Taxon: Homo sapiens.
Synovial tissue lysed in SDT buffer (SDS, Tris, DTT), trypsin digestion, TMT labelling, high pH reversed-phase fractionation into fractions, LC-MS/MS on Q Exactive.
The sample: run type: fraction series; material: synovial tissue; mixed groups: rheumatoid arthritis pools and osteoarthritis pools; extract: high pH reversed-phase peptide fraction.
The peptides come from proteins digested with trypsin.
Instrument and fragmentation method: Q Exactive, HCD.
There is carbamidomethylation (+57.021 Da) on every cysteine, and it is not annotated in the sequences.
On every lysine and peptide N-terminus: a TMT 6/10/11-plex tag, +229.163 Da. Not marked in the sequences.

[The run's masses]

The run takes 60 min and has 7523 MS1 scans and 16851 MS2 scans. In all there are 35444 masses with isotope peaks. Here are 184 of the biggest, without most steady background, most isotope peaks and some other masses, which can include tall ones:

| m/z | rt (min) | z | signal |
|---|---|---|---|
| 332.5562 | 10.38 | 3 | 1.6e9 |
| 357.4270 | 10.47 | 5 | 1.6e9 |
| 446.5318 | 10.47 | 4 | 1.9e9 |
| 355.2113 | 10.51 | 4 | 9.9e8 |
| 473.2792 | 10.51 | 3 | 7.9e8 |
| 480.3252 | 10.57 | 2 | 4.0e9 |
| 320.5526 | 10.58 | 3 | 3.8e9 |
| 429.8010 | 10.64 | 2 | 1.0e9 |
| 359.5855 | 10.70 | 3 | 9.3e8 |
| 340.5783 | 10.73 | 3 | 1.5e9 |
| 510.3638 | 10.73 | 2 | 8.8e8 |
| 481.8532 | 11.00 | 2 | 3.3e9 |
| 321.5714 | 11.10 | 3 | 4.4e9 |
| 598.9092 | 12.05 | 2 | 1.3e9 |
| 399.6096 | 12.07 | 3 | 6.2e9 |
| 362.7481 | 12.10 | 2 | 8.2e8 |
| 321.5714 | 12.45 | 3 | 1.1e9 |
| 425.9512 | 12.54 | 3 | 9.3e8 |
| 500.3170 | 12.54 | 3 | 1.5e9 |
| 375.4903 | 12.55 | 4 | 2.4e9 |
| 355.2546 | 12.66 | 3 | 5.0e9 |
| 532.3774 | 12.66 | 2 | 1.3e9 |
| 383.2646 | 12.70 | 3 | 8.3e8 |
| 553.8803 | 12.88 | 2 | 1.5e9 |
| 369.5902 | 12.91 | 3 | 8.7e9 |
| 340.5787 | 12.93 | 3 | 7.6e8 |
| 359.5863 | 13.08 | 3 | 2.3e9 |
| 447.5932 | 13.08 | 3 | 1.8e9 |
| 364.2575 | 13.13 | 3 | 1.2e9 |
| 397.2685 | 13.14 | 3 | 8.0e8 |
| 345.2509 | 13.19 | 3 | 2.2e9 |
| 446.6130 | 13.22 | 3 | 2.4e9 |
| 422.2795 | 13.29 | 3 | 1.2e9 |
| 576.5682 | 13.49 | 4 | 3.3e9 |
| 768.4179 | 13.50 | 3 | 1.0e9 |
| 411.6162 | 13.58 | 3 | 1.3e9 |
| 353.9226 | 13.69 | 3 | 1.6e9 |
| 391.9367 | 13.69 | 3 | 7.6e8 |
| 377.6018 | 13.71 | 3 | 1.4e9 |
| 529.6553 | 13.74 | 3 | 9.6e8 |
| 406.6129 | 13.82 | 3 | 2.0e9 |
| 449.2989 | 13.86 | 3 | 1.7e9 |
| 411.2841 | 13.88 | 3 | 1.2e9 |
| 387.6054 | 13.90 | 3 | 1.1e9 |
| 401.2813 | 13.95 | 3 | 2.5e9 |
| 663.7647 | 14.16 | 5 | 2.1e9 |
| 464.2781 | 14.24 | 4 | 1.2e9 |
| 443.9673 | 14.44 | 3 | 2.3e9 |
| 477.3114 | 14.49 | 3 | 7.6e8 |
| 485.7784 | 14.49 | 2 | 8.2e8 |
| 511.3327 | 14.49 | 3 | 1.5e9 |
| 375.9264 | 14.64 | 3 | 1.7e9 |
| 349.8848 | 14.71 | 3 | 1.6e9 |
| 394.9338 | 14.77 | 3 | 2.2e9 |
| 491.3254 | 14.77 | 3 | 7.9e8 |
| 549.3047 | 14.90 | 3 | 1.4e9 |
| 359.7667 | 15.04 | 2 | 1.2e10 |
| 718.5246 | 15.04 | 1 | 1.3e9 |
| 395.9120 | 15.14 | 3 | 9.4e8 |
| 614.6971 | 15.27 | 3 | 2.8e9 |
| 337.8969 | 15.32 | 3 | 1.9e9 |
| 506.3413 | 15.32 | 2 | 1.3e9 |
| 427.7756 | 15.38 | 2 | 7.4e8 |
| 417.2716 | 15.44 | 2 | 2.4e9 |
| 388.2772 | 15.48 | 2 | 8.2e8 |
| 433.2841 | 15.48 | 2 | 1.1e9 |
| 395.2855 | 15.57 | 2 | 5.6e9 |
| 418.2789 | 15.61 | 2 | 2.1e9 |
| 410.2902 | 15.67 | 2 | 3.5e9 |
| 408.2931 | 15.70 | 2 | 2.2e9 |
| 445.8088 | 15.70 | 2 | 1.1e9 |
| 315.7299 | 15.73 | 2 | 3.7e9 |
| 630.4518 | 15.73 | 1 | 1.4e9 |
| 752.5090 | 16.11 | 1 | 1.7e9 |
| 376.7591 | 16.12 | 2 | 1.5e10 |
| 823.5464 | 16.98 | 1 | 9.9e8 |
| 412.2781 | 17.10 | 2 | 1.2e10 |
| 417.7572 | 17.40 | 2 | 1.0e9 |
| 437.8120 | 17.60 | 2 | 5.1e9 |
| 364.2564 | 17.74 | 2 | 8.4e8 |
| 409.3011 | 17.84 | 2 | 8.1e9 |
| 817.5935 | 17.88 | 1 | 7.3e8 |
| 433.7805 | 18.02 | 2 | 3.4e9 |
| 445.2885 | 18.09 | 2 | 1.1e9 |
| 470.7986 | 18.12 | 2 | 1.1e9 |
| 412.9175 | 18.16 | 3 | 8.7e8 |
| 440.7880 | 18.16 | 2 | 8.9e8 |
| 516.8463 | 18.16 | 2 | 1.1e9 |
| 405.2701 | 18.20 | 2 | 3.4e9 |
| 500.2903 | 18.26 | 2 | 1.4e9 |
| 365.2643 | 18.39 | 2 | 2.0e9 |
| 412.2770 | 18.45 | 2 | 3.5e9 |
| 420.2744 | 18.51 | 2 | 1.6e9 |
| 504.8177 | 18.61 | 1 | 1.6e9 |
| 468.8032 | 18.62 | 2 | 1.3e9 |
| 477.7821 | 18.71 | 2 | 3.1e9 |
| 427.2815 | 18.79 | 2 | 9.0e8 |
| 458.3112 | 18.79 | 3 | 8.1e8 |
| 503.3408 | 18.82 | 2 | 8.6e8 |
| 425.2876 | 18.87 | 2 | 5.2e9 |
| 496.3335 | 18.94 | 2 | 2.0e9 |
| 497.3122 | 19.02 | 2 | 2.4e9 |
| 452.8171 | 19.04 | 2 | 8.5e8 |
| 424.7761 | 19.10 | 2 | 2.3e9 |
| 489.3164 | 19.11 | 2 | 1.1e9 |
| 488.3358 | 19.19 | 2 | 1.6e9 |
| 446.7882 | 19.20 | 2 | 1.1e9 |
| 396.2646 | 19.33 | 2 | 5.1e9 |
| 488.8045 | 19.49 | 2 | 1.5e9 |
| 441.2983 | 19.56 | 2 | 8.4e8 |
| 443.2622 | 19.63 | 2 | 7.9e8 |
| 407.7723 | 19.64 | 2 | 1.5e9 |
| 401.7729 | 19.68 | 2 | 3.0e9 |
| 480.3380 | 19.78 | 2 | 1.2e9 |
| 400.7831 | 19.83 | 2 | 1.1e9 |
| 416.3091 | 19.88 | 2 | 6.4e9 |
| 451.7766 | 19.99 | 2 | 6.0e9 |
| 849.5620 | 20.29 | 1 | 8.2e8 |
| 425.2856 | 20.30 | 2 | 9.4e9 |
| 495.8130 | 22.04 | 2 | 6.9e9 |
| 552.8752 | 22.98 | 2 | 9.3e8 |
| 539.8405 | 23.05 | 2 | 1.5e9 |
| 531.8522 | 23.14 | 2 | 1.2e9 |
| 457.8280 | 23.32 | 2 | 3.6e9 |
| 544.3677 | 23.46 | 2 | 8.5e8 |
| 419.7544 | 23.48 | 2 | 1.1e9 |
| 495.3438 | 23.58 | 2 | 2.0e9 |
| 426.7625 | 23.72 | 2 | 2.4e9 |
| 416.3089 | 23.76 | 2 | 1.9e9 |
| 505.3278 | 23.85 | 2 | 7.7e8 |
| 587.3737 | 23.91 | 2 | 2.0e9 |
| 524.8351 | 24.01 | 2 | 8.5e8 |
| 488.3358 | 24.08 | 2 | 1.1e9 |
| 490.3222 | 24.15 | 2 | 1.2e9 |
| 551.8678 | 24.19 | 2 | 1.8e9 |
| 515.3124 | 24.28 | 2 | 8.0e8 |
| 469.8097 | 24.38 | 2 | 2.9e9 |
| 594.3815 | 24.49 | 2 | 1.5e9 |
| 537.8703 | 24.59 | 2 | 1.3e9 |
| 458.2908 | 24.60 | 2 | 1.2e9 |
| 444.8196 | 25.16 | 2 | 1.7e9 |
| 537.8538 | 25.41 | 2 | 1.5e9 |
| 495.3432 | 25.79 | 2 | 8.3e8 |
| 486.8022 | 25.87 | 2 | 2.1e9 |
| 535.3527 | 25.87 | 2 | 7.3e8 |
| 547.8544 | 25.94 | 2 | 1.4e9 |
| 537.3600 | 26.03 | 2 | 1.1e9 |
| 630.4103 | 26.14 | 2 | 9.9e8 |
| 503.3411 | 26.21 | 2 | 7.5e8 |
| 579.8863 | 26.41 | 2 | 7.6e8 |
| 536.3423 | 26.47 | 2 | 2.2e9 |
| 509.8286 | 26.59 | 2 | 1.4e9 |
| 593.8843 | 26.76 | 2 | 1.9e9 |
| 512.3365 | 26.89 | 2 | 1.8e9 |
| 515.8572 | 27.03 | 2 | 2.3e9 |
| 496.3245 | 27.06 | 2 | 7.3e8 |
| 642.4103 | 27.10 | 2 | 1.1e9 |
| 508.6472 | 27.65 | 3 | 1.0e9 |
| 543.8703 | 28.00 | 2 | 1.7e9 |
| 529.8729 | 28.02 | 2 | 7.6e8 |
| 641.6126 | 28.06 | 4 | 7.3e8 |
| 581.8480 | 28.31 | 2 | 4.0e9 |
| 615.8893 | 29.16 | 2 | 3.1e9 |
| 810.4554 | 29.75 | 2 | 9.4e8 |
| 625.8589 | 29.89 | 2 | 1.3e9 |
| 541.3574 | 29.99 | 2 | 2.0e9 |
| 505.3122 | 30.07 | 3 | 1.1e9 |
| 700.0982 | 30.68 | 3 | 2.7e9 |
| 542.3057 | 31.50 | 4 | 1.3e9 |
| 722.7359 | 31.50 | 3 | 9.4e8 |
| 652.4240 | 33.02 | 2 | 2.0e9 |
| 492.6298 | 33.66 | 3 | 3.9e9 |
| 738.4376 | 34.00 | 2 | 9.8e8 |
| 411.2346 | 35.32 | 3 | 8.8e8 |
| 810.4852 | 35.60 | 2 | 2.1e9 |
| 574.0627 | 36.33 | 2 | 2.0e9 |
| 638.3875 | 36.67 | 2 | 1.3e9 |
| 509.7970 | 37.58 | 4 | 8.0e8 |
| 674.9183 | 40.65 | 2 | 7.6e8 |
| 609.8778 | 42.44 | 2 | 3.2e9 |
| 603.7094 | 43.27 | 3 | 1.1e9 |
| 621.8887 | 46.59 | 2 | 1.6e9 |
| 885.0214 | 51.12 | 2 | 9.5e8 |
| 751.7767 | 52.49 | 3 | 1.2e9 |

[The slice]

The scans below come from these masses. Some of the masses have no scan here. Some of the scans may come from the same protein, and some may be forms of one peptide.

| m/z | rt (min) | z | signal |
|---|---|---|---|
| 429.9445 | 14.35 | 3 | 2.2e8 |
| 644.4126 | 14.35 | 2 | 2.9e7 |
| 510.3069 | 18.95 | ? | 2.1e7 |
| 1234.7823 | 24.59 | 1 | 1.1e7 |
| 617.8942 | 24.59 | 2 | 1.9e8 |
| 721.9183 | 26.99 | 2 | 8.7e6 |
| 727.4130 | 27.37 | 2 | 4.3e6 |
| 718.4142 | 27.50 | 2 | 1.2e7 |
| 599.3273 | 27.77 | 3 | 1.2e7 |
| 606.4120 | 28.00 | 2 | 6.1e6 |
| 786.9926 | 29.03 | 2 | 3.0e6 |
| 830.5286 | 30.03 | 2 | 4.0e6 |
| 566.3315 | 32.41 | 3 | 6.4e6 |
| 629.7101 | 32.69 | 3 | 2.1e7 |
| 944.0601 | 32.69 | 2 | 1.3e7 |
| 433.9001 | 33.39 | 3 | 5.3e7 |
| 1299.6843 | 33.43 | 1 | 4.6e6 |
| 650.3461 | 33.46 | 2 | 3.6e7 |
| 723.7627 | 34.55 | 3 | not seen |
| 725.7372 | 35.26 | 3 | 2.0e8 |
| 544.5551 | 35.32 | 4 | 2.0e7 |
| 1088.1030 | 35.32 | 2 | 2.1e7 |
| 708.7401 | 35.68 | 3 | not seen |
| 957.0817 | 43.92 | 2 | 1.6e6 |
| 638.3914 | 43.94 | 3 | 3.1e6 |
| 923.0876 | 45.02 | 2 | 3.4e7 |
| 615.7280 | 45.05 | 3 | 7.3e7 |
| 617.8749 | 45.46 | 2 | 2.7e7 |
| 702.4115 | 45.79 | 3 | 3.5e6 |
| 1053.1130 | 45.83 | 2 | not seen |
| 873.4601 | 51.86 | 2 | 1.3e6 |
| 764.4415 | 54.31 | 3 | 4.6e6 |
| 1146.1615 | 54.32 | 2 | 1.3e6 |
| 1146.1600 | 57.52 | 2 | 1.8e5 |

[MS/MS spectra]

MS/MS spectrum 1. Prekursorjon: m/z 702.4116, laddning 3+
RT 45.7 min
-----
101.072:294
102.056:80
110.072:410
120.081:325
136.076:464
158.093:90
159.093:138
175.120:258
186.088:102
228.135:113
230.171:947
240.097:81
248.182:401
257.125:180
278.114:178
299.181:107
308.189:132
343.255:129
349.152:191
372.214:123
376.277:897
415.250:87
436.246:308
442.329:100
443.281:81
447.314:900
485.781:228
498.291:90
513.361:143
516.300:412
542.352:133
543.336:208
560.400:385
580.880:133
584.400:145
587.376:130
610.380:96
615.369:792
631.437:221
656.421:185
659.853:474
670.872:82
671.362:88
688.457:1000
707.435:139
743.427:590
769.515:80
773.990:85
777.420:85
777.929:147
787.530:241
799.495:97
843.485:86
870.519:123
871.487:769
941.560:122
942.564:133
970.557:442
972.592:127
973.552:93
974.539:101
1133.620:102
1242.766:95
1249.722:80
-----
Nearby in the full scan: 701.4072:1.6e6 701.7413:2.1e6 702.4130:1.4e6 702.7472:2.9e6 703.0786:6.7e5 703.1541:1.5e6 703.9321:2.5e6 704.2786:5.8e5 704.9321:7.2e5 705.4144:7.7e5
Explained peaks:
- 376.277: y1+ +K
- 447.314: y2+ +A
- 560.400: y3+ +L
- 631.437: y4+ +A
- 688.457: y5+ +G
- 787.530: y6+ +V
- 415.250: b2+ +GQ
- 516.300: b3+ +T
- 615.369: b4+ +V
- 743.427: b5+ +Q
- 871.487: b6+ +Q
- 970.557: b7+ +V
- 1133.620: b8+ +Y
- 498.291: b3-H2O+
- 587.376: a4+
- 942.564: a7+
- 158.093: internal NA-CO
- 186.088: internal NA
- 228.135: internal VQ
- 257.125: internal QQ
- 278.114: internal YN
- 349.152: internal YNA
- 101.072: imm(Q)
- 136.076: imm(Y)
- 230.171: intact tag
Suggested sequence: GQTVQQVYNAVGALAK 0.99

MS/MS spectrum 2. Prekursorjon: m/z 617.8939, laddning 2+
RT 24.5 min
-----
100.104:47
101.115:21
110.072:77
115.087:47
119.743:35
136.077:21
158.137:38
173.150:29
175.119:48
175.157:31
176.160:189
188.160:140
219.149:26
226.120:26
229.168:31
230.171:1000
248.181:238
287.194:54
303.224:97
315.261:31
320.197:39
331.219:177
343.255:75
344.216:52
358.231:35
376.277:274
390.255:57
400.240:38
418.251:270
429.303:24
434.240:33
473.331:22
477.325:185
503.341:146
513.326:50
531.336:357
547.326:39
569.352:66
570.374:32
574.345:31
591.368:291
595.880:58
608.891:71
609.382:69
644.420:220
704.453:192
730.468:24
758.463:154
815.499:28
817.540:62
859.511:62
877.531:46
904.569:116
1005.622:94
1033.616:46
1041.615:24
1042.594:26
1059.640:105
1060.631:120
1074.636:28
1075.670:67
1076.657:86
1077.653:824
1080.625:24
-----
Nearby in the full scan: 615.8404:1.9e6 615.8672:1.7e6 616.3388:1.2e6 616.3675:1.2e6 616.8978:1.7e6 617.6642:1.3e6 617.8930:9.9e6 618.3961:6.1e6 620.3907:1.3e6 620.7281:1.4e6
Explained peaks:
- 376.277: y1+ +K
- 477.325: y2+ +T
- 591.368: y3+ +N
- 704.453: y4+ +I
- 817.540: y5+ +L
- 904.569: y6+ +S
- 331.219: b1+ +T
- 418.251: b2+ +S
- 531.336: b3+ +L
- 644.420: b4+ +I
- 758.463: b5+ +N
- 859.511: b6+ +T
- 574.345: y3-NH3+
- 344.216: y4-NH3++
- 400.240: b2-H2O+
- 513.326: b3-H2O+
- 303.224: a1+
- 390.255: a2+
- 503.341: a3+
- 730.468: a5+
- 608.891: parent-H2O++
- 609.382: parent-NH3++
- 230.171: intact tag
Suggested sequence: TSLINTK 0.99

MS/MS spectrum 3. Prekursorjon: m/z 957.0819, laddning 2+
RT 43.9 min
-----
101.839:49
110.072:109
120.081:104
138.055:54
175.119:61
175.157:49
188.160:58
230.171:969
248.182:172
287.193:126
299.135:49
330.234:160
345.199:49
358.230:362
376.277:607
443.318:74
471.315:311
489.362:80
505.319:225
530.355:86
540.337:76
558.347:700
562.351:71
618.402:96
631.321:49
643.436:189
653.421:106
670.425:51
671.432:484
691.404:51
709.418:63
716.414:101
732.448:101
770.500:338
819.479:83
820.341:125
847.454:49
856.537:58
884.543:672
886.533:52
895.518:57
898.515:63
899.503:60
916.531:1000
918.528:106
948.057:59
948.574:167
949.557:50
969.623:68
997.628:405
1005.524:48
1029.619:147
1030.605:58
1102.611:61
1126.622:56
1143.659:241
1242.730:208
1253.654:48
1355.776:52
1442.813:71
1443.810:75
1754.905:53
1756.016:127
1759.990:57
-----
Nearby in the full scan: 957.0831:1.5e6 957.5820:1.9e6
Explained peaks:
- 376.277: y1+ +K
- 505.319: y2+ +E
- 618.402: y3+ +L
- 732.448: y4+ +N
- 819.479: y5+ +S
- 916.531: y6+ +P
- 1029.619: y7+ +L
- 1143.659: y8+ +N
- 1242.730: y9+ +V
- 287.193: b1+ +G
- 358.230: b2+ +A
- 471.315: b3+ +L
- 558.347: b4+ +S
- 671.432: b5+ +I
- 770.500: b6+ +V
- 884.543: b7+ +N
- 997.628: b8+ +L
- 898.515: y6-H2O+
- 899.503: y6-NH3+
- 540.337: b4-H2O+
- 653.421: b5-H2O+
- 330.234: a2+
- 443.318: a3+
- 530.355: a4+
- 643.436: a5+
- 948.574: parent-NH3++
- 299.135: internal PSN
- 230.171: intact tag
Suggested sequence: GALSIVNLPSNLEK 0.99

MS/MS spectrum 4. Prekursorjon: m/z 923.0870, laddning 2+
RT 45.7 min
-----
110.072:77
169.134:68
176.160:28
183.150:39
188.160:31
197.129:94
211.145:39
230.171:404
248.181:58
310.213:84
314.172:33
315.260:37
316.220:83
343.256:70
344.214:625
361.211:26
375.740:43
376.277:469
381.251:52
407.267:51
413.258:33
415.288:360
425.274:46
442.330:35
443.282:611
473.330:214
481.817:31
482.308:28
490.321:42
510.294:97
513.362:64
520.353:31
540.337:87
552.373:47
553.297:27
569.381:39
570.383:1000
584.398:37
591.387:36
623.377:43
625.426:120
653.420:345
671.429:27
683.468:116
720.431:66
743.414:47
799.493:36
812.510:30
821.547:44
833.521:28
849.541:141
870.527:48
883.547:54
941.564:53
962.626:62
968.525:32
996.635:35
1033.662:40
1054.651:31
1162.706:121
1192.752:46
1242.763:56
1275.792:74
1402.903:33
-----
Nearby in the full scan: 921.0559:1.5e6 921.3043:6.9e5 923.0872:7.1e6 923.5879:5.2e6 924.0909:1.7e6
Explained peaks:
- 376.277: y1+ +K
- 473.330: y2+ +P
- 570.383: y3+ +P
- 683.468: y4+ +L
- 812.510: y5+ +E
- 883.547: y6+ +A
- 996.635: y7+ +I
- 1192.752: y9+ +PV
- 1402.903: y11+ +PL
- 344.214: b1+ +N
- 443.282: b2+ +V
- 540.337: b3+ +P
- 653.420: b4+ +L
- 849.541: b6+ +PV
- 962.626: b7+ +I
- 1033.662: b8+ +A
- 1162.706: b9+ +E
- 1275.792: b10+ +L
- 552.373: y3-H2O+
- 425.274: b2-H2O+
- 316.220: a1+
- 415.288: a2+
- 625.426: a4+
- 821.547: a6+
- 169.134: internal VP-CO
- 183.150: internal PL-CO
- 197.129: internal VP
- 211.145: internal PL
- 310.213: internal VPL
- 314.172: internal IAE
- 381.251: internal PVIA
- 407.267: internal VPLP
- 510.294: internal PVIAE
- 520.353: internal PLPVI
- 591.387: internal PLPVIA
- 623.377: internal PVIAEL
- 230.171: intact tag
Suggested sequence: NVPLPVIAELPPK 0.99

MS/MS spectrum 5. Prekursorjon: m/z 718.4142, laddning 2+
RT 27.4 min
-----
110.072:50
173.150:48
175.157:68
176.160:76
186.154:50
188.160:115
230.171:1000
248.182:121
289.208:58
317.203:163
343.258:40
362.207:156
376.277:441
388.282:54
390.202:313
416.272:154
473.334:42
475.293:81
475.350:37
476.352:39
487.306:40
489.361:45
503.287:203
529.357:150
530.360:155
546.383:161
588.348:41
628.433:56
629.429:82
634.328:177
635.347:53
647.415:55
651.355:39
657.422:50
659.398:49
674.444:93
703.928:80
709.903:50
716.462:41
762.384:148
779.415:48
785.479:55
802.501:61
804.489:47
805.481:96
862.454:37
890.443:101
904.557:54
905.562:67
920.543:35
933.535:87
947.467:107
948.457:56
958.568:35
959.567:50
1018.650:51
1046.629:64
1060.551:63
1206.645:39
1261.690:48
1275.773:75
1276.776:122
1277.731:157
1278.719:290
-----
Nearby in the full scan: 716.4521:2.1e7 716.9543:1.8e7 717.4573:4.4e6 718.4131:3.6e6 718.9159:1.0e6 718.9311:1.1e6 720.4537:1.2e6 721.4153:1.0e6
Explained peaks:
- 376.277: y1+ +K
- 489.361: y2+ +I
- 546.383: y3+ +G
- 674.444: y4+ +Q
- 802.501: y5+ +Q
- 933.535: y6+ +M
- 1046.629: y7+ +L
- 390.202: b1+ +C
- 503.287: b2+ +L
- 634.328: b3+ +M
- 762.384: b4+ +Q
- 890.443: b5+ +Q
- 947.467: b6+ +G
- 1060.551: b7+ +I
- 529.357: y3-NH3+
- 657.422: y4-NH3+
- 785.479: y5-NH3+
- 362.207: a1+
- 475.293: a2+
- 862.454: a5+
- 709.903: parent-NH3++
- 230.171: intact tag
Suggested sequence: CLMQQGIK 0.99

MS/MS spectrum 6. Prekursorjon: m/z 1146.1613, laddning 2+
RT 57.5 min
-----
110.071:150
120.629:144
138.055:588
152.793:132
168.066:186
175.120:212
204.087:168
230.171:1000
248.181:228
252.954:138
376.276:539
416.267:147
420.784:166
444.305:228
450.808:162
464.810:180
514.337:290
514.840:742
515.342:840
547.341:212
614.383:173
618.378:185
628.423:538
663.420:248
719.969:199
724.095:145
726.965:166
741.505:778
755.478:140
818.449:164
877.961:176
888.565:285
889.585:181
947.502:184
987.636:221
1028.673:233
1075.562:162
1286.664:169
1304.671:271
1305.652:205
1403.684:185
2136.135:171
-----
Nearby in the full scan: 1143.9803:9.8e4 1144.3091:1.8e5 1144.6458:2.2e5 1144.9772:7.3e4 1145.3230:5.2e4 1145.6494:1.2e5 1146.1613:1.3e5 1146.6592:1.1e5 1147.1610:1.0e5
Explained peaks:
- 376.276: y1+ +K
- 547.341: y4+ +GGG
- 618.378: y5+ +A
- 818.449: y7+ +AE
- 947.502: y8+ +E
- 1075.562: y10+ +GA
- 1304.671: y13+ +GAT
- 444.305: b2+ +TL
- 515.342: b3+ +A
- 628.423: b4+ +L
- 741.505: b5+ +L
- 888.565: b6+ +F
- 987.636: b7+ +V
- 416.267: y2-NH3+
- 1286.664: y13-H2O+
- 230.171: intact tag
Suggested sequence: TLALLFVGATGAEAEAGGGK 0.99

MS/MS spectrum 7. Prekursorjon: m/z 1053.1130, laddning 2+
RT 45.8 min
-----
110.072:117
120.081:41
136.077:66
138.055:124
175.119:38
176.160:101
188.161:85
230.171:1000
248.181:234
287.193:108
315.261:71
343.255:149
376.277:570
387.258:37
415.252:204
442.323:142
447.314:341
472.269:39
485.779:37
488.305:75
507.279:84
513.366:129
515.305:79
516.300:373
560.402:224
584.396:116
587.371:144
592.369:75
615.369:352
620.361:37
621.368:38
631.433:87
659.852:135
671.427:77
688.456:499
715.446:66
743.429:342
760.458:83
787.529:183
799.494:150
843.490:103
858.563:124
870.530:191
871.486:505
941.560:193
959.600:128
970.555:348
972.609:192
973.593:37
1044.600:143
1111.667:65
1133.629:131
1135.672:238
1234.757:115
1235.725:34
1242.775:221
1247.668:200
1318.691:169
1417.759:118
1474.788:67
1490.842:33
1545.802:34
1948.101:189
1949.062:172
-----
The same neutral mass as scan 1, at another charge and at about the same time. The peaks in common include that scan's b7+, b8+, y1+, y2+, y3+, y4+, y5+ and y6+.
Explained peaks:
- 376.277: y1+ +K
- 447.314: y2+ +A
- 560.402: y3+ +L
- 631.433: y4+ +A
- 688.456: y5+ +G
- 787.529: y6+ +V
- 858.563: y7+ +A
- 972.609: y8+ +N
- 1135.672: y9+ +Y
- 287.193: b1+ +G
- 415.252: b2+ +Q
- 516.300: b3+ +T
- 615.369: b4+ +V
- 743.429: b5+ +Q
- 871.486: b6+ +Q
- 970.555: b7+ +V
- 1133.629: b8+ +Y
- 1247.668: b9+ +N
- 1318.691: b10+ +A
- 1417.759: b11+ +V
- 1474.788: b12+ +G
- 671.427: y5-NH3+
- 387.258: a2+
- 488.305: a3+
- 587.371: a4+
- 843.490: a6+
- 1044.600: parent-NH3++
- 136.077: imm(Y)
- 230.171: intact tag
Suggested sequence: GQTVQQVYNAVGALAK 0.99

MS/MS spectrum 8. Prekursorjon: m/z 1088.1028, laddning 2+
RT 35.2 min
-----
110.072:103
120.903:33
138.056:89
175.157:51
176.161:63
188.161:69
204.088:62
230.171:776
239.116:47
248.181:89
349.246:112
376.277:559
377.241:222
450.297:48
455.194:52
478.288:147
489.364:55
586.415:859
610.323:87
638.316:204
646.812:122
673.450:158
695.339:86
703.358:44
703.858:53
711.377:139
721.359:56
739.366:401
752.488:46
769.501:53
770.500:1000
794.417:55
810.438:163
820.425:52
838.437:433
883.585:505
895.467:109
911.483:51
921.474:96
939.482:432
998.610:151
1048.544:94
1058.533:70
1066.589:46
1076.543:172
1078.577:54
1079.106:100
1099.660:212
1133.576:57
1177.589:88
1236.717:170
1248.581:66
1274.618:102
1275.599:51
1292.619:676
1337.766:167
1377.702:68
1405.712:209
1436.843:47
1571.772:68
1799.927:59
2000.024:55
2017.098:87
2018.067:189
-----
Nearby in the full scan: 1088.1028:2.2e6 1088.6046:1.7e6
Explained peaks:
- 376.277: y1+ +K
- 489.364: y2+ +L
- 586.415: y3+ +P
- 673.450: y4+ +S
- 770.500: y5+ +P
- 883.585: y6+ +L
- 998.610: y7+ +D
- 1099.660: y8+ +T
- 1236.717: y9+ +H
- 1337.766: y10+ +T
- 1436.843: y11+ +V
- 377.241: b1+ +F
- 478.288: b2+ +T
- 638.316: b3+ +C
- 739.366: b4+ +T
- 838.437: b5+ +V
- 939.482: b6+ +T
- 1076.543: b7+ +H
- 1177.589: b8+ +T
- 1292.619: b9+ +D
- 646.812: b9++
- 1405.712: b10+ +L
- 703.358: b10++
- 1799.927: b14+
- 752.488: y5-H2O+
- 721.359: b4-H2O+
- 820.425: b5-H2O+
- 921.474: b6-H2O+
- 1058.533: b7-H2O+
- 1274.618: b9-H2O+
- 1571.772: b12-H2O+
- 349.246: a1+
- 450.297: a2+
- 610.323: a3+
- 711.377: a4+
- 810.438: a5+
- 911.483: a6+
- 1048.544: a7+
- 1377.702: a10+
- 1079.106: parent-H2O++
- 239.116: internal TH
- 110.072: imm(H)
- 230.171: intact tag
- 703.858: b10++ 13C
Suggested sequence: FTCTVTHTDLPSPLK 0.99

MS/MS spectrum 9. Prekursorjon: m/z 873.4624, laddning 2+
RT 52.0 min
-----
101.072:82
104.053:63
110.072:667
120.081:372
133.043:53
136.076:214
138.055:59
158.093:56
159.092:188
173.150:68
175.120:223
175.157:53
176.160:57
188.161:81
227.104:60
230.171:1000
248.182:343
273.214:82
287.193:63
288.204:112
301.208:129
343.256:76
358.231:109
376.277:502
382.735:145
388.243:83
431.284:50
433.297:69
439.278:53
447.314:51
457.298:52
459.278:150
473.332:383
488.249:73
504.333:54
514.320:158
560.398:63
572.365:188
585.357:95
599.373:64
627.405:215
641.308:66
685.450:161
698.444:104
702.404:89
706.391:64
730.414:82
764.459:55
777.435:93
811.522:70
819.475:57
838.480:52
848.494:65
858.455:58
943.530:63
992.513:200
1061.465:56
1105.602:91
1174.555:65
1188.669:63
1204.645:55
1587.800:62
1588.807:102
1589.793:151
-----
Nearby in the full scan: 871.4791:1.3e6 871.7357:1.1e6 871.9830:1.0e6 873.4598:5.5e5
Explained peaks:
- 175.120: y1+ +R
- 641.308: y5+
- 1061.465: y9+
- 1174.555: y10+ +L
- 301.208: b1+ +A
- 388.243: b2+ +S
- 459.278: b3+ +A
- 572.365: b4+ +L
- 685.450: b5+ +L
- 848.494: b6+ +Y
- 1105.602: b9+ +AGE
- 158.093: y1-NH3+
- 273.214: a1+
- 431.284: a3+
- 104.053: imm(M)
- 120.081: imm(F)
- 136.076: imm(Y)
- 230.171: intact tag
Suggested sequence: ASALLYAGESMFTR 0.99

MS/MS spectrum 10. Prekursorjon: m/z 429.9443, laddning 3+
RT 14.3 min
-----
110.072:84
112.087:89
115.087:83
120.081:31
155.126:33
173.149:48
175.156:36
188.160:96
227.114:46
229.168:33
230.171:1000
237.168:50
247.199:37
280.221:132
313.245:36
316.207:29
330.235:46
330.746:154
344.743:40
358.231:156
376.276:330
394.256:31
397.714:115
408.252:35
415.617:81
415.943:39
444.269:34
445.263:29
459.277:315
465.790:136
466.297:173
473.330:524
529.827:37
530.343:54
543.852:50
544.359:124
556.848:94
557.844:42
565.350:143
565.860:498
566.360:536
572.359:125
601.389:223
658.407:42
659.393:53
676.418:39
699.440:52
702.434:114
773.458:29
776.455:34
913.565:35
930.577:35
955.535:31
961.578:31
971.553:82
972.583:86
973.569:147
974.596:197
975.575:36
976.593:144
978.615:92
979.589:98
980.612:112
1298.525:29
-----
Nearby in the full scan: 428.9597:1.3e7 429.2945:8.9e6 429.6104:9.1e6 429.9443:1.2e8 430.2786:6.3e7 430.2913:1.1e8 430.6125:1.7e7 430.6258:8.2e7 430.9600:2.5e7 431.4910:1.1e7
Explained peaks:
- 376.276: y1+ +K
- 473.330: y2+ +P
- 237.168: y2++
- 358.231: b1+ +Q
- 459.277: b2+ +T
- 572.359: b3+ +I
- 659.393: b4+ +S
- 408.252: b5++ +R
- 699.440: y4-NH3+
- 913.565: y6-NH3+
- 330.235: a1+
- 544.359: a3+
- 112.087: imm(R-NH3)
- 230.171: intact tag
Suggested sequence: QTISRPK 0.99

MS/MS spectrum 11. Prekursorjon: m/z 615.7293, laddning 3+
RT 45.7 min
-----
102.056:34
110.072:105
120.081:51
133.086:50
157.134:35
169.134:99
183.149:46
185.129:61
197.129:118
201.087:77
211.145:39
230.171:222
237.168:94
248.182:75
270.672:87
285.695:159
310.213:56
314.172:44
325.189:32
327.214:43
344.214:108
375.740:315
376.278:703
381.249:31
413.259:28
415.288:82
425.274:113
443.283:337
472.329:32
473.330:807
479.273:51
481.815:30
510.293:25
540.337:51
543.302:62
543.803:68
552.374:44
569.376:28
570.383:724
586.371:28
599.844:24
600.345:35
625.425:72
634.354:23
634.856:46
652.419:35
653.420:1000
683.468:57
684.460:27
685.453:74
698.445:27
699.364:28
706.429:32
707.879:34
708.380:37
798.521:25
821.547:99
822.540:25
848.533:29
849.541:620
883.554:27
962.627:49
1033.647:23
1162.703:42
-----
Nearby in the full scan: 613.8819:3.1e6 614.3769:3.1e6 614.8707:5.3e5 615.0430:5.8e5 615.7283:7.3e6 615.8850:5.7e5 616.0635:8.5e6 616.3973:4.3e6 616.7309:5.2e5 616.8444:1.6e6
The same neutral mass as scan 4, at another charge and at about the same time. Recurring here: that scan's b6+, b7+, b9+, y1+, y2+, y3+, y4+ and y6+.
Explained peaks:
- 376.278: y1+ +K
- 473.330: y2+ +P
- 237.168: y2++
- 570.383: y3+ +P
- 285.695: y3++
- 683.468: y4+ +L
- 883.554: y6+ +AE
- 344.214: b1+ +N
- 443.283: b2+ +V
- 540.337: b3+ +P
- 653.420: b4+ +L
- 849.541: b6+ +PV
- 962.627: b7+ +I
- 1162.703: b9+ +AE
- 552.374: y3-H2O+
- 425.274: b2-H2O+
- 415.288: a2+
- 625.425: a4+
- 821.547: a6+
- 157.134: internal IA-CO
- 169.134: internal VP-CO
- 183.149: internal PL-CO
- 185.129: internal IA
- 197.129: internal VP
- 201.087: internal AE
- 211.145: internal PL
- 310.213: internal VPL
- 314.172: internal IAE
- 381.249: internal PVIA
- 510.293: internal PVIAE
- 102.056: imm(E)
- 230.171: intact tag
Suggested sequence: NVPLPVIAELPPK 0.99

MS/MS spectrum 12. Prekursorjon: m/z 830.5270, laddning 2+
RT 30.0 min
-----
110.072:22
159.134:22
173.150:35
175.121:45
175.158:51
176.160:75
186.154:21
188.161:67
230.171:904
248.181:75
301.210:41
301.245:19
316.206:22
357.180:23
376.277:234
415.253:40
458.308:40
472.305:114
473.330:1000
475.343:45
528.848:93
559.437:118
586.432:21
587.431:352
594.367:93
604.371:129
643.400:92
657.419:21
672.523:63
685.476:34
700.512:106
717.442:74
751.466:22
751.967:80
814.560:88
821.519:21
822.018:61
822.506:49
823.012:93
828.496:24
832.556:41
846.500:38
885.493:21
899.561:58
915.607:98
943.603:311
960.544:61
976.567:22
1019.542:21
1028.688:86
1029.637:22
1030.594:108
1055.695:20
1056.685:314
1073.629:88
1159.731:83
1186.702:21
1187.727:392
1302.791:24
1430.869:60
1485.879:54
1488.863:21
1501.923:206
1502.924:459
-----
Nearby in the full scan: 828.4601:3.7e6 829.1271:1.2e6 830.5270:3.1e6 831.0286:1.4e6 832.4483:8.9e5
Explained peaks:
- 376.277: y1+ +K
- 473.330: y2+ +P
- 604.371: y3+ +M
- 846.500: y5+ +EL
- 960.544: y6+ +N
- 1073.629: y7+ +I
- 587.431: b1+ +K
- 700.512: b2+ +I
- 814.560: b3+ +N
- 943.603: b4+ +E
- 472.305: b4++
- 1056.685: b5+ +L
- 528.848: b5++
- 1187.727: b6+ +M
- 594.367: b6++
- 828.496: y5-H2O+
- 559.437: a1+
- 672.523: a2+
- 915.607: a4+
- 1028.688: a5+
- 1159.731: a6+
- 821.519: parent-H2O++
- 822.018: parent-NH3++
- 357.180: internal INE
- 230.171: intact tag
Suggested sequence: KINELMPK 0.99

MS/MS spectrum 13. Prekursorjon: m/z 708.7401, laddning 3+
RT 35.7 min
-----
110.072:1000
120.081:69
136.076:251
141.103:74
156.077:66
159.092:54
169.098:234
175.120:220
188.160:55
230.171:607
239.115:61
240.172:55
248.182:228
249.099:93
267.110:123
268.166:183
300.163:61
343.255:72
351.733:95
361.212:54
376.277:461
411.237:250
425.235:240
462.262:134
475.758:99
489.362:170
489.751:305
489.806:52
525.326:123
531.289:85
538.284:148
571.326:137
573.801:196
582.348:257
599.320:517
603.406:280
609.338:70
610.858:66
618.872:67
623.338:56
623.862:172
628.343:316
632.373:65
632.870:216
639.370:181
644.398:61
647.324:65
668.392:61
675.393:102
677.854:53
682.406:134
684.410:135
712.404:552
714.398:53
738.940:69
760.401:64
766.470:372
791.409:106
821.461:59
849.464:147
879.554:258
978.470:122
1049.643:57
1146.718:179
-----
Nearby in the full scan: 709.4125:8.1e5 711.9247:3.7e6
Explained peaks:
- 376.277: y1+ +K
- 489.362: y2+ +L
- 603.406: y3+ +N
- 766.470: y4+ +Y
- 879.554: y5+ +L
- 1146.718: y8+ +PAV
- 361.212: b1+ +M
- 462.262: b2+ +T
- 599.320: b3+ +H
- 300.163: b3++
- 712.404: b4+ +L
- 849.464: b5+ +H
- 425.235: b5++
- 489.751: b6++ +E
- 538.284: b7++ +P
- 573.801: b8++ +A
- 623.338: b9++ +V
- 571.326: a3+
- 684.410: a4+
- 141.103: internal PA-CO
- 169.098: internal PA
- 239.115: internal TH
- 249.099: internal HE-H2O
- 267.110: internal HE
- 268.166: internal PAV
- 110.072: imm(H)
- 136.076: imm(Y)
- 230.171: intact tag
Suggested sequence: MTHLHEPAVLYNLK 0.99

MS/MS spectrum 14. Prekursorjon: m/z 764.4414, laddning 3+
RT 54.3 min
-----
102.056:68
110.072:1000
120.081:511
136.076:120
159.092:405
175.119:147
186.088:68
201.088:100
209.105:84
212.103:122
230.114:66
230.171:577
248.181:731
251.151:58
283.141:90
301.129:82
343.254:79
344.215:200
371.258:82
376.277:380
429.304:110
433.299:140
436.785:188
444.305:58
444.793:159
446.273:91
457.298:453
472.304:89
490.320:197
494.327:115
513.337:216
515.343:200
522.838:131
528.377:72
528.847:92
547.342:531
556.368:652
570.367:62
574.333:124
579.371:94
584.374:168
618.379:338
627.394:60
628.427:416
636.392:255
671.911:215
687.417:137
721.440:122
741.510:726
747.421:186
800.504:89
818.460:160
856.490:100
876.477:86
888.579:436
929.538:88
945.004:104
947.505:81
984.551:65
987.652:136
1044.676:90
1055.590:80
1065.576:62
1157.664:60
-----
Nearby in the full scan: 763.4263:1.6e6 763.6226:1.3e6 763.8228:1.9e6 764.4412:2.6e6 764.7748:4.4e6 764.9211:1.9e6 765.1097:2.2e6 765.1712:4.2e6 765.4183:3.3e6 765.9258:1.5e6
Same neutral mass as scan 6, at another charge, but 3 min earlier. Shared peaks include scan 6's b5+, b6+, b7+, y1+, y4+, y5+, y7+ and y8+.
Explained peaks:
- 376.277: y1+ +K
- 433.299: y2+ +G
- 490.320: y3+ +G
- 547.342: y4+ +G
- 618.379: y5+ +A
- 747.421: y6+ +E
- 818.460: y7+ +A
- 947.505: y8+ +E
- 444.305: b2+ +TL
- 515.343: b3+ +A
- 628.427: b4+ +L
- 741.510: b5+ +L
- 888.579: b6+ +F
- 987.652: b7+ +V
- 1044.676: b8+ +G
- 186.088: internal AGG
- 212.103: internal GAT-H2O
- 230.114: internal GAT
- 102.056: imm(E)
- 120.081: imm(F)
- 230.171: intact tag
Suggested sequence: TLALLFVGATGAEAEAGGGK 0.99

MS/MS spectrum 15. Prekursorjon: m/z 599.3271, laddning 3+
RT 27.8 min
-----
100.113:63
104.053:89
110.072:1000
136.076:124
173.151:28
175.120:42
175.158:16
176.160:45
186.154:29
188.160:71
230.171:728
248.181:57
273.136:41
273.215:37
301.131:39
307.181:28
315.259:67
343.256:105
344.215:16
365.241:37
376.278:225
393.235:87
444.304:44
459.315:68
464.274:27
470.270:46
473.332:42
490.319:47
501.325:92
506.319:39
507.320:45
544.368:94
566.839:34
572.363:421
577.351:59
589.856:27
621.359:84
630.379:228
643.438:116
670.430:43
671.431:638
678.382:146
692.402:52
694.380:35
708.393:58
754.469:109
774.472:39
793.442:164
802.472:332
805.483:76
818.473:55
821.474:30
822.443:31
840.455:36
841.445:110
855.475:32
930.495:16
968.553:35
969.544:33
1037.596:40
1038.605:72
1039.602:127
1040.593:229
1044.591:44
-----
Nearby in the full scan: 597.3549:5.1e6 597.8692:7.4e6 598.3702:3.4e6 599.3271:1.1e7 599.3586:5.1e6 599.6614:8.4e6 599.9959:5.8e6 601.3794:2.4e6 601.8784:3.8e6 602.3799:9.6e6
Explained peaks:
- 376.278: y1+ +K
- 507.320: y2+ +M
- 621.359: y3+ +N
- 678.382: y4+ +G
- 841.445: y5+ +Y
- 343.256: b1+ +L
- 444.304: b2+ +T
- 501.325: b3+ +G
- 572.363: b4+ +A
- 671.431: b5+ +V
- 818.473: b6+ +M(+15.99)
- 754.469: b6-CH4SO+
- 315.259: a1+
- 473.332: a3+
- 544.368: a4+
- 643.438: a5+
- 273.136: internal HY-CO
- 301.131: internal HY
- 104.053: imm(M)
- 110.072: imm(H)
- 136.076: imm(Y)
- 230.171: intact tag
Suggested sequence: LTGAVM(+15.99)HYGNMK 0.98

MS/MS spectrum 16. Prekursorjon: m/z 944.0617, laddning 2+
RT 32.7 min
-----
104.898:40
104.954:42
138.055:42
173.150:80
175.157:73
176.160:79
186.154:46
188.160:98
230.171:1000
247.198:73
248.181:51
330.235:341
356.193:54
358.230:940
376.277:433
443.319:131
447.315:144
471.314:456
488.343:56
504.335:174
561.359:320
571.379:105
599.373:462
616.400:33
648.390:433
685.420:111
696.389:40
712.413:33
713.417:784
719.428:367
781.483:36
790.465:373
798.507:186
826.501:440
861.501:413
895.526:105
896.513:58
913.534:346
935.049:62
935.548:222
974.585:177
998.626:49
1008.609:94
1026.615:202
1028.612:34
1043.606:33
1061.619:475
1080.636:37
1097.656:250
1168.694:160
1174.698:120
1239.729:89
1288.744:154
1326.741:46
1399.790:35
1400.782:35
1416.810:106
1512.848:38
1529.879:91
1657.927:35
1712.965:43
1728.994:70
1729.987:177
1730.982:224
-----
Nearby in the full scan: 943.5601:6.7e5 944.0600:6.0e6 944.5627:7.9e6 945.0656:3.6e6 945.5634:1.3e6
Explained peaks:
- 376.277: y1+ +K
- 447.315: y2+ +A
- 504.335: y3+ +G
- 561.359: y4+ +G
- 648.390: y5+ +S
- 719.428: y6+ +A
- 790.465: y7+ +A
- 861.501: y8+ +A
- 974.585: y9+ +L
- 1061.619: y10+ +S
- 1174.698: y11+ +I
- 1288.744: y12+ +N
- 1416.810: y13+ +Q
- 1529.879: y14+ +L
- 358.230: b1+ +Q
- 471.314: b2+ +L
- 599.373: b3+ +Q
- 713.417: b4+ +N
- 826.501: b5+ +I
- 913.534: b6+ +S
- 1026.615: b7+ +L
- 1097.656: b8+ +A
- 1168.694: b9+ +A
- 1239.729: b10+ +A
- 1043.606: y10-H2O+
- 1399.790: y13-NH3+
- 696.389: b4-NH3+
- 895.526: b6-H2O+
- 896.513: b6-NH3+
- 1008.609: b7-H2O+
- 1080.636: b8-NH3+
- 330.235: a1+
- 443.319: a2+
- 571.379: a3+
- 685.420: a4+
- 798.507: a5+
- 998.626: a7+
- 935.049: parent-H2O++
- 935.548: parent-NH3++
- 356.193: internal LQN
- 230.171: intact tag
- 1400.782: y13-NH3+ 13C
Suggested sequence: QLQNISLAAASGGAK 0.99

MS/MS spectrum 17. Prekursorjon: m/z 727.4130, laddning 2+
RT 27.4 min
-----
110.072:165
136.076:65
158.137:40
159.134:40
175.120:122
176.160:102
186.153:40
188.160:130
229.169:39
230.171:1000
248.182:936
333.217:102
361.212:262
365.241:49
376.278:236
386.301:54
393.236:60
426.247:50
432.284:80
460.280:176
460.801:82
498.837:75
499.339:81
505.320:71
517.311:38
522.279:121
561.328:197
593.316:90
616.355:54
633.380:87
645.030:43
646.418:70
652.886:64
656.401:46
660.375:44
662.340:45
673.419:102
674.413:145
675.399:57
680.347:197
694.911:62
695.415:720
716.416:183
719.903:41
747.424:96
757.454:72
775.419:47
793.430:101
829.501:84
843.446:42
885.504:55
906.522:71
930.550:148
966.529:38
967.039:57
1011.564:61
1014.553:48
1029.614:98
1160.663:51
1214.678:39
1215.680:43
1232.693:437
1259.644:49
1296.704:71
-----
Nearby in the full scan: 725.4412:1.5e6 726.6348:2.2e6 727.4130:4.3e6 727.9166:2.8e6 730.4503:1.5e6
Explained peaks:
- 376.278: y1+ +K
- 505.320: y2+ +E
- 633.380: y3+ +Q
- 361.212: b1+ +M
- 460.280: b2+ +V
- 561.328: b3+ +T
- 674.413: b4+ +L
- 616.355: y3-NH3+
- 716.416: y4-CH4SO+
- 829.501: y5-CH4SO+
- 930.550: y6-CH4SO+
- 1029.614: y7-CH4SO+
- 656.401: b4-H2O+
- 757.454: b5-CH4SO+
- 885.504: b6-CH4SO+
- 1014.553: b7-CH4SO+
- 333.217: a1+
- 432.284: a2+
- 646.418: a4+
- 695.415: parent-CH4SO++
- 230.171: intact tag
Suggested sequence: MVTLM(+15.99)QEK 0.99

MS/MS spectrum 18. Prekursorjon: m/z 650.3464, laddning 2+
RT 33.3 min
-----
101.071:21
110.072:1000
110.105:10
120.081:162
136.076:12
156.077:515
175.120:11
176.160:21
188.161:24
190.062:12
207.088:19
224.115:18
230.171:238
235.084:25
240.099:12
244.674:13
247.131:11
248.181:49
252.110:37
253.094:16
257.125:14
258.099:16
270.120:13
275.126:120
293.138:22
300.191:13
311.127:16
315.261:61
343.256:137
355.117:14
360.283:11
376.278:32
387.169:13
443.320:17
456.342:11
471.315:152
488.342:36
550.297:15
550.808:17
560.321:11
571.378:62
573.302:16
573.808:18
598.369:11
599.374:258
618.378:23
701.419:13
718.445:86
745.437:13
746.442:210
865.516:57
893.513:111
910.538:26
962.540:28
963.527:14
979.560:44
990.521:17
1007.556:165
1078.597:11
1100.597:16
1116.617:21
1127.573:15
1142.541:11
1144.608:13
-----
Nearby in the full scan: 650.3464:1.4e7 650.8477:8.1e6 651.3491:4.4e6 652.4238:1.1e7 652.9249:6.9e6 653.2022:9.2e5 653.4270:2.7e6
Explained peaks:
- 156.077: y1+ +H
- 293.138: y2+ +H
- 343.256: b1+ +L
- 471.315: b2+ +Q
- 599.374: b3+ +Q
- 746.442: b4+ +F
- 893.513: b5+ +F
- 1007.556: b6+ +N
- 1144.608: b7+ +H
- 275.126: y2-H2O+
- 990.521: b6-NH3+
- 315.261: a1+
- 443.320: a2+
- 571.378: a3+
- 718.445: a4+
- 865.516: a5+
- 979.560: a6+
- 1116.617: a7+
- 224.115: internal NH-CO
- 252.110: internal NH
- 257.125: internal QQ
- 101.071: imm(Q)
- 110.072: imm(H)
- 120.081: imm(F)
- 230.171: intact tag
Suggested sequence: LQQFFNHH 0.99

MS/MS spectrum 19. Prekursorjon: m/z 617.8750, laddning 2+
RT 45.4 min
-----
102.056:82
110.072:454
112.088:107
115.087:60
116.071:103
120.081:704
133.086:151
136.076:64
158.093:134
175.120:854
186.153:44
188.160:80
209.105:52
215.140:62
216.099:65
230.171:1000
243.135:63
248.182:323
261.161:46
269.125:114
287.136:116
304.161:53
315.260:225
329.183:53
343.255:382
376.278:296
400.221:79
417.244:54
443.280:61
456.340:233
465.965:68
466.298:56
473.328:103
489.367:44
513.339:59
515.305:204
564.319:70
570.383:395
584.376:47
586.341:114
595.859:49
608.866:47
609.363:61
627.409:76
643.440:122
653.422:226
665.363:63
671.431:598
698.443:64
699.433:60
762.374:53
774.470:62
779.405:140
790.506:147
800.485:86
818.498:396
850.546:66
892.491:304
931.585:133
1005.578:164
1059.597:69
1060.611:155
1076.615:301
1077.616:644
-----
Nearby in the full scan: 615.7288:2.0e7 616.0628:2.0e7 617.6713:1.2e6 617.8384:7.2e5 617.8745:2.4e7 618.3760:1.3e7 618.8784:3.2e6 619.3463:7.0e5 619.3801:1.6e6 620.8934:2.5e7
Explained peaks:
- 175.120: y1+ +R
- 304.161: y2+ +E
- 417.244: y3+ +L
- 564.319: y4+ +F
- 665.363: y5+ +T
- 779.405: y6+ +N
- 892.491: y7+ +L
- 343.255: b1+ +L
- 456.340: b2+ +L
- 570.383: b3+ +N
- 671.431: b4+ +T
- 818.498: b5+ +F
- 931.585: b6+ +L
- 158.093: y1-NH3+
- 287.136: y2-NH3+
- 400.221: y3-NH3+
- 762.374: y6-NH3+
- 653.422: b4-H2O+
- 800.485: b5-H2O+
- 315.260: a1+
- 643.440: a4+
- 790.506: a5+
- 608.866: parent-H2O++
- 609.363: parent-NH3++
- 215.140: internal LE-CO
- 216.099: internal NT
- 243.135: internal LE
- 261.161: internal FL
- 329.183: internal LNT
- 102.056: imm(E)
- 112.088: imm(R-NH3)
- 120.081: imm(F)
- 230.171: intact tag
Suggested sequence: LLNTFLER 0.99

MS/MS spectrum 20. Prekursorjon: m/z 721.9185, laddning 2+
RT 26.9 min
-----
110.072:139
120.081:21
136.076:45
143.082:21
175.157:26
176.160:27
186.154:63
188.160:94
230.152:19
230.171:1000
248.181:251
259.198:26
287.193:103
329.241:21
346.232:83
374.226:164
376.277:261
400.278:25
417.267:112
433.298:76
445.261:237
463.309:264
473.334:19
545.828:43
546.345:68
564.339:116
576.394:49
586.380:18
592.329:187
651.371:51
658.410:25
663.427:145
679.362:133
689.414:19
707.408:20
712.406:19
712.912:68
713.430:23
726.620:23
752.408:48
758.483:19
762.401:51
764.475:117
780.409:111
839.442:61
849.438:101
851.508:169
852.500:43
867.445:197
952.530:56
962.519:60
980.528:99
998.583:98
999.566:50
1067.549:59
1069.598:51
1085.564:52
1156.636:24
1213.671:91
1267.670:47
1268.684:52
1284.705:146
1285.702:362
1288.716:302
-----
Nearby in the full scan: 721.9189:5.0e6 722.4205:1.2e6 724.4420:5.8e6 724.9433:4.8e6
Explained peaks:
- 376.277: y1+ +K
- 463.309: y2+ +S
- 576.394: y3+ +I
- 663.427: y4+ +S
- 764.475: y5+ +T
- 851.508: y6+ +S
- 998.583: y7+ +F
- 1156.636: y9+ +SA
- 287.193: b1+ +G
- 374.226: b2+ +S
- 445.261: b3+ +A
- 592.329: b4+ +F
- 679.362: b5+ +S
- 780.409: b6+ +T
- 867.445: b7+ +S
- 980.528: b8+ +I
- 1067.549: b9+ +S
- 762.401: b6-H2O+
- 849.438: b7-H2O+
- 962.519: b8-H2O+
- 259.198: a1+
- 346.232: a2+
- 417.267: a3+
- 564.339: a4+
- 651.371: a5+
- 952.530: a8+
- 712.912: parent-H2O++
- 120.081: imm(F)
- 230.171: intact tag
Suggested sequence: GSAFSTSISK 0.99

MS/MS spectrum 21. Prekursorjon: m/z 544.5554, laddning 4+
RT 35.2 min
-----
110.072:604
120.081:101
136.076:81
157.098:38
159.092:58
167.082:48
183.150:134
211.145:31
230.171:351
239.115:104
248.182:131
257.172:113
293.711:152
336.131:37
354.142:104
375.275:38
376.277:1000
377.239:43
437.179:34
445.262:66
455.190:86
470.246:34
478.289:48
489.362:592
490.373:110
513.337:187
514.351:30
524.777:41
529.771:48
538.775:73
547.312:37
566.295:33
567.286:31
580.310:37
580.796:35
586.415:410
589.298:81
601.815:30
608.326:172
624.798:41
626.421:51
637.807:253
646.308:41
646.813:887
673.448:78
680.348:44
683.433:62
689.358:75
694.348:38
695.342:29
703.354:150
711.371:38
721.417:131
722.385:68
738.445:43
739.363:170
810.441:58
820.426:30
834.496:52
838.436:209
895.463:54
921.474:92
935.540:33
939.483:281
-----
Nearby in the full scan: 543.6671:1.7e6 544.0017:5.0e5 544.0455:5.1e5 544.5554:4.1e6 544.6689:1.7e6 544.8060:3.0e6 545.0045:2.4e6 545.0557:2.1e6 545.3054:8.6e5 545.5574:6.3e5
Same neutral mass as scan 8, at another charge and at about the same time. The peaks in common include scan 8's b5+, b6+, b9++, b10++, y1+, y2+, y3+ and y4+.
Explained peaks:
- 376.277: y1+ +K
- 489.362: y2+ +L
- 586.415: y3+ +P
- 293.711: y3++
- 673.448: y4+ +S
- 377.239: b1+ +F
- 478.289: b2+ +T
- 739.363: b4+ +CT
- 838.436: b5+ +V
- 939.483: b6+ +T
- 538.775: b7++ +H
- 589.298: b8++ +T
- 646.813: b9++ +D
- 703.354: b10++ +L
- 820.426: b5-H2O+
- 921.474: b6-H2O+
- 529.771: b7-H2O++
- 637.807: b9-H2O++
- 694.348: b10-H2O++
- 711.371: a4+
- 810.441: a5+
- 183.150: internal LP-CO
- 211.145: internal LP
- 239.115: internal TH
- 336.131: internal HTD-H2O
- 354.142: internal HTD
- 455.190: internal THTD
- 110.072: imm(H)
- 120.081: imm(F)
- 230.171: intact tag
Suggested sequence: FTCTVTHTDLPSPLK 0.99
Probable co-eluting peptide: SQYLLTAIHK [z=3] - b2+ 445.262, y2+ 513.337, b3+ 608.326, y3+ 626.421, b5+ 834.496, b6+ 935.540

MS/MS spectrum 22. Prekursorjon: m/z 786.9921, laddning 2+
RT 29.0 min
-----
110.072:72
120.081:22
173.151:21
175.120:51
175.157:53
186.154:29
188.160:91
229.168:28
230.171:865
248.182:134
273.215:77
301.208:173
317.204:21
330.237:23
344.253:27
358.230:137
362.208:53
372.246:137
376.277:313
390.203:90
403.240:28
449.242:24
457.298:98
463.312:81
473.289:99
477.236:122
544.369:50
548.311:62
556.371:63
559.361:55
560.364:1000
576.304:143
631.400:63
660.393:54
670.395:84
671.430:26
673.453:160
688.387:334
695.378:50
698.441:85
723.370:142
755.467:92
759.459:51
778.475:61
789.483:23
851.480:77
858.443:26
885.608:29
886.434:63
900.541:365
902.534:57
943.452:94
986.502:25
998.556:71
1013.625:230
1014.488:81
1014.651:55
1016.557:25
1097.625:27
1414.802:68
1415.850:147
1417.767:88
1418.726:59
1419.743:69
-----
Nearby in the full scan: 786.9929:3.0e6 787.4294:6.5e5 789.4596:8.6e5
Explained peaks:
- 376.277: y1+ +K
- 463.312: y2+ +S
- 560.364: y3+ +P
- 673.453: y4+ +L
- 885.608: y6+ +VL
- 301.208: b1+ +A
- 372.246: b2+ +A
- 473.289: b3+ +T
- 688.387: b5+ +SQ
- 900.541: b7+ +VL
- 1013.625: b8+ +L
- 273.215: a1+
- 344.253: a2+
- 660.393: a5+
- 778.475: parent-NH3++
- 230.171: intact tag
Suggested sequence: AATSQVLLPSK 0.99

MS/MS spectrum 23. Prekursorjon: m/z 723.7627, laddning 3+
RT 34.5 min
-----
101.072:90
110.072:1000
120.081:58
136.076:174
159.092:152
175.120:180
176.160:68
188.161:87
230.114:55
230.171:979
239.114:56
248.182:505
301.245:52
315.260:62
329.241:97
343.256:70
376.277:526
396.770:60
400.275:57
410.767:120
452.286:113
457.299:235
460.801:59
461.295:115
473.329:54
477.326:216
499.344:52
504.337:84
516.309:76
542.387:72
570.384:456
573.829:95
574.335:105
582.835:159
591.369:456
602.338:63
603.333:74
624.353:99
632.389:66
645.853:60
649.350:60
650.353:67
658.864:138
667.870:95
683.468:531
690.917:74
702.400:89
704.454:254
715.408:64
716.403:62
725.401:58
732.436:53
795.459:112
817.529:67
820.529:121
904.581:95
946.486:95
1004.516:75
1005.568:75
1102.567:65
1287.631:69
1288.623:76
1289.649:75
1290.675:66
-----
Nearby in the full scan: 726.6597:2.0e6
Relative to scan 2, this peptide measures about 934.49 Da heavier. The peaks in common include that scan's y1+, y2+, y3+ and y4+.
Explained peaks:
- 376.277: y1+ +K
- 477.326: y2+ +T
- 591.369: y3+ +N
- 704.454: y4+ +I
- 329.241: b1+ +V
- 457.299: b2+ +Q
- 570.384: b3+ +L
- 683.468: b4+ +L
- 820.529: b5+ +H
- 410.767: b5++
- 461.295: b6++ +T
- 582.835: b8++ +QN(+0.98)
- 452.286: b6-H2O++
- 573.829: b8-H2O++
- 624.353: b9-H2O++
- 667.870: b10-H2O++
- 301.245: a1+
- 542.387: a3+
- 230.114: internal TQ
- 239.114: internal HT
- 101.072: imm(Q)
- 110.072: imm(H)
- 230.171: intact tag
- 574.335: b8-H2O++ 13C
Suggested sequence: VQLLHTQN(+0.98)TSLINTK 0.90; VQLLHTQ(+0.98)NTSLINTK 0.10
These differ only in where the modification sits.

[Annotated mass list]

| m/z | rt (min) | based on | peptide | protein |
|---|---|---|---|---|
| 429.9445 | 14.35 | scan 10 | QTISRPK | IGHM (or a close relative) |
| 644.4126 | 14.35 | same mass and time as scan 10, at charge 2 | QTISRPK | IGHM (or a close relative) |
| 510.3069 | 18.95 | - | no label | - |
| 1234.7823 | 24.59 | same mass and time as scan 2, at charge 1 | TSLINTK | MYH1 (or a close relative) |
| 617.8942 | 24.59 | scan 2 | TSLINTK | MYH1 (or a close relative) |
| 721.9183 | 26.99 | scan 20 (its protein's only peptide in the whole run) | GSAFSTSISK | FARSA (rests on one peptide) |
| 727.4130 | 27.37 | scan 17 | MVTLM(+15.99)QEK | MYH1 (or a close relative) |
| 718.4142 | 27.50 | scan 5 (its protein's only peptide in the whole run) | CLMQQGIK | FERMT3 (rests on one peptide) |
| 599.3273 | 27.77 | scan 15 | LTGAVM(+15.99)HYGNMK | MYH1 (or a close relative) |
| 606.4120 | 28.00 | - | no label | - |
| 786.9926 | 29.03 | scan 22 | AATSQVLLPSK | IGHM (or a close relative) |
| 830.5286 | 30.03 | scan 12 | KINELMPK | MANF |
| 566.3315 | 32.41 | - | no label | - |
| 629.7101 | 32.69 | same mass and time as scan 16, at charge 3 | QLQNISLAAASGGAK | DYNC1H1 |
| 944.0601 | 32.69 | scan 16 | QLQNISLAAASGGAK | DYNC1H1 |
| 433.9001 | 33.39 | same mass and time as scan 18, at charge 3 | LQQFFNHH | MYH1 (or a close relative) |
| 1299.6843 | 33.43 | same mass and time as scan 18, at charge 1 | LQQFFNHH | MYH1 (or a close relative) |
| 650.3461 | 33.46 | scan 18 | LQQFFNHH | MYH1 (or a close relative) |
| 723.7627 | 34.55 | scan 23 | VQLLHTQN(+0.98)TSLINTK (site uncertain) | MYH1 (or a close relative) |
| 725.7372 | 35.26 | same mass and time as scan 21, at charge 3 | FTCTVTHTDLPSPLK | IGHM (or a close relative) |
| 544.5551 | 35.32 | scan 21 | FTCTVTHTDLPSPLK | IGHM (or a close relative) |
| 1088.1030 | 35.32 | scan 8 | FTCTVTHTDLPSPLK | IGHM (or a close relative) |
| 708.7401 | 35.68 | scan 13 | MTHLHEPAVLYNLK | MYH1 (or a close relative) |
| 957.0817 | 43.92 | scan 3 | GALSIVNLPSNLEK | ABCE1 |
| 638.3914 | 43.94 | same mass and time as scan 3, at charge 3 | GALSIVNLPSNLEK | ABCE1 |
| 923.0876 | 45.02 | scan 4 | NVPLPVIAELPPK | IGHM (or a close relative) |
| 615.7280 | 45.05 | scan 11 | NVPLPVIAELPPK | IGHM (or a close relative) |
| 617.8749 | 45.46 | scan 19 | LLNTFLER | DYNC1H1 |
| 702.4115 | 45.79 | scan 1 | GQTVQQVYNAVGALAK | MYH1 (or a close relative) |
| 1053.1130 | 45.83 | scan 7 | GQTVQQVYNAVGALAK | MYH1 (or a close relative) |
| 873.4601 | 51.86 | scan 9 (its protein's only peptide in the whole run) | ASALLYAGESMFTR | MAN2B2 (rests on one peptide) |
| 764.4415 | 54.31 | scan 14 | TLALLFVGATGAEAEAGGGK | MYH1 |
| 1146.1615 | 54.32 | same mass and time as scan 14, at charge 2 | TLALLFVGATGAEAEAGGGK | MYH1 |
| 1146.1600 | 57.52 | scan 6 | TLALLFVGATGAEAEAGGGK | MYH1 |

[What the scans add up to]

- Scans 1, 2, 6, 7, 13, 14, 15, 17, 18 and 23: 8 peptides of Myosin-1 (MYH1, P12882). These scans cover residues 94-107, 355-366, 417-432, 488-495, 619-638, 881-888 and 1717-1731 of its 1939 residues. 7 of the peptides could also come from a close relative.
- Scans 4, 8, 10, 11, 21 and 22: 4 peptides of Immunoglobulin heavy constant mu (IGHM, P01871). These scans cover residues 66-76, 100-112 and 301-322 of its 474 residues. Each could also come from a close relative.
- Scans 16 and 19: 2 peptides of Cytoplasmic dynein 1 heavy chain 1 (DYNC1H1, Q14204). These scans cover residues 4264-4271 and 4488-4502 of its 4646 residues.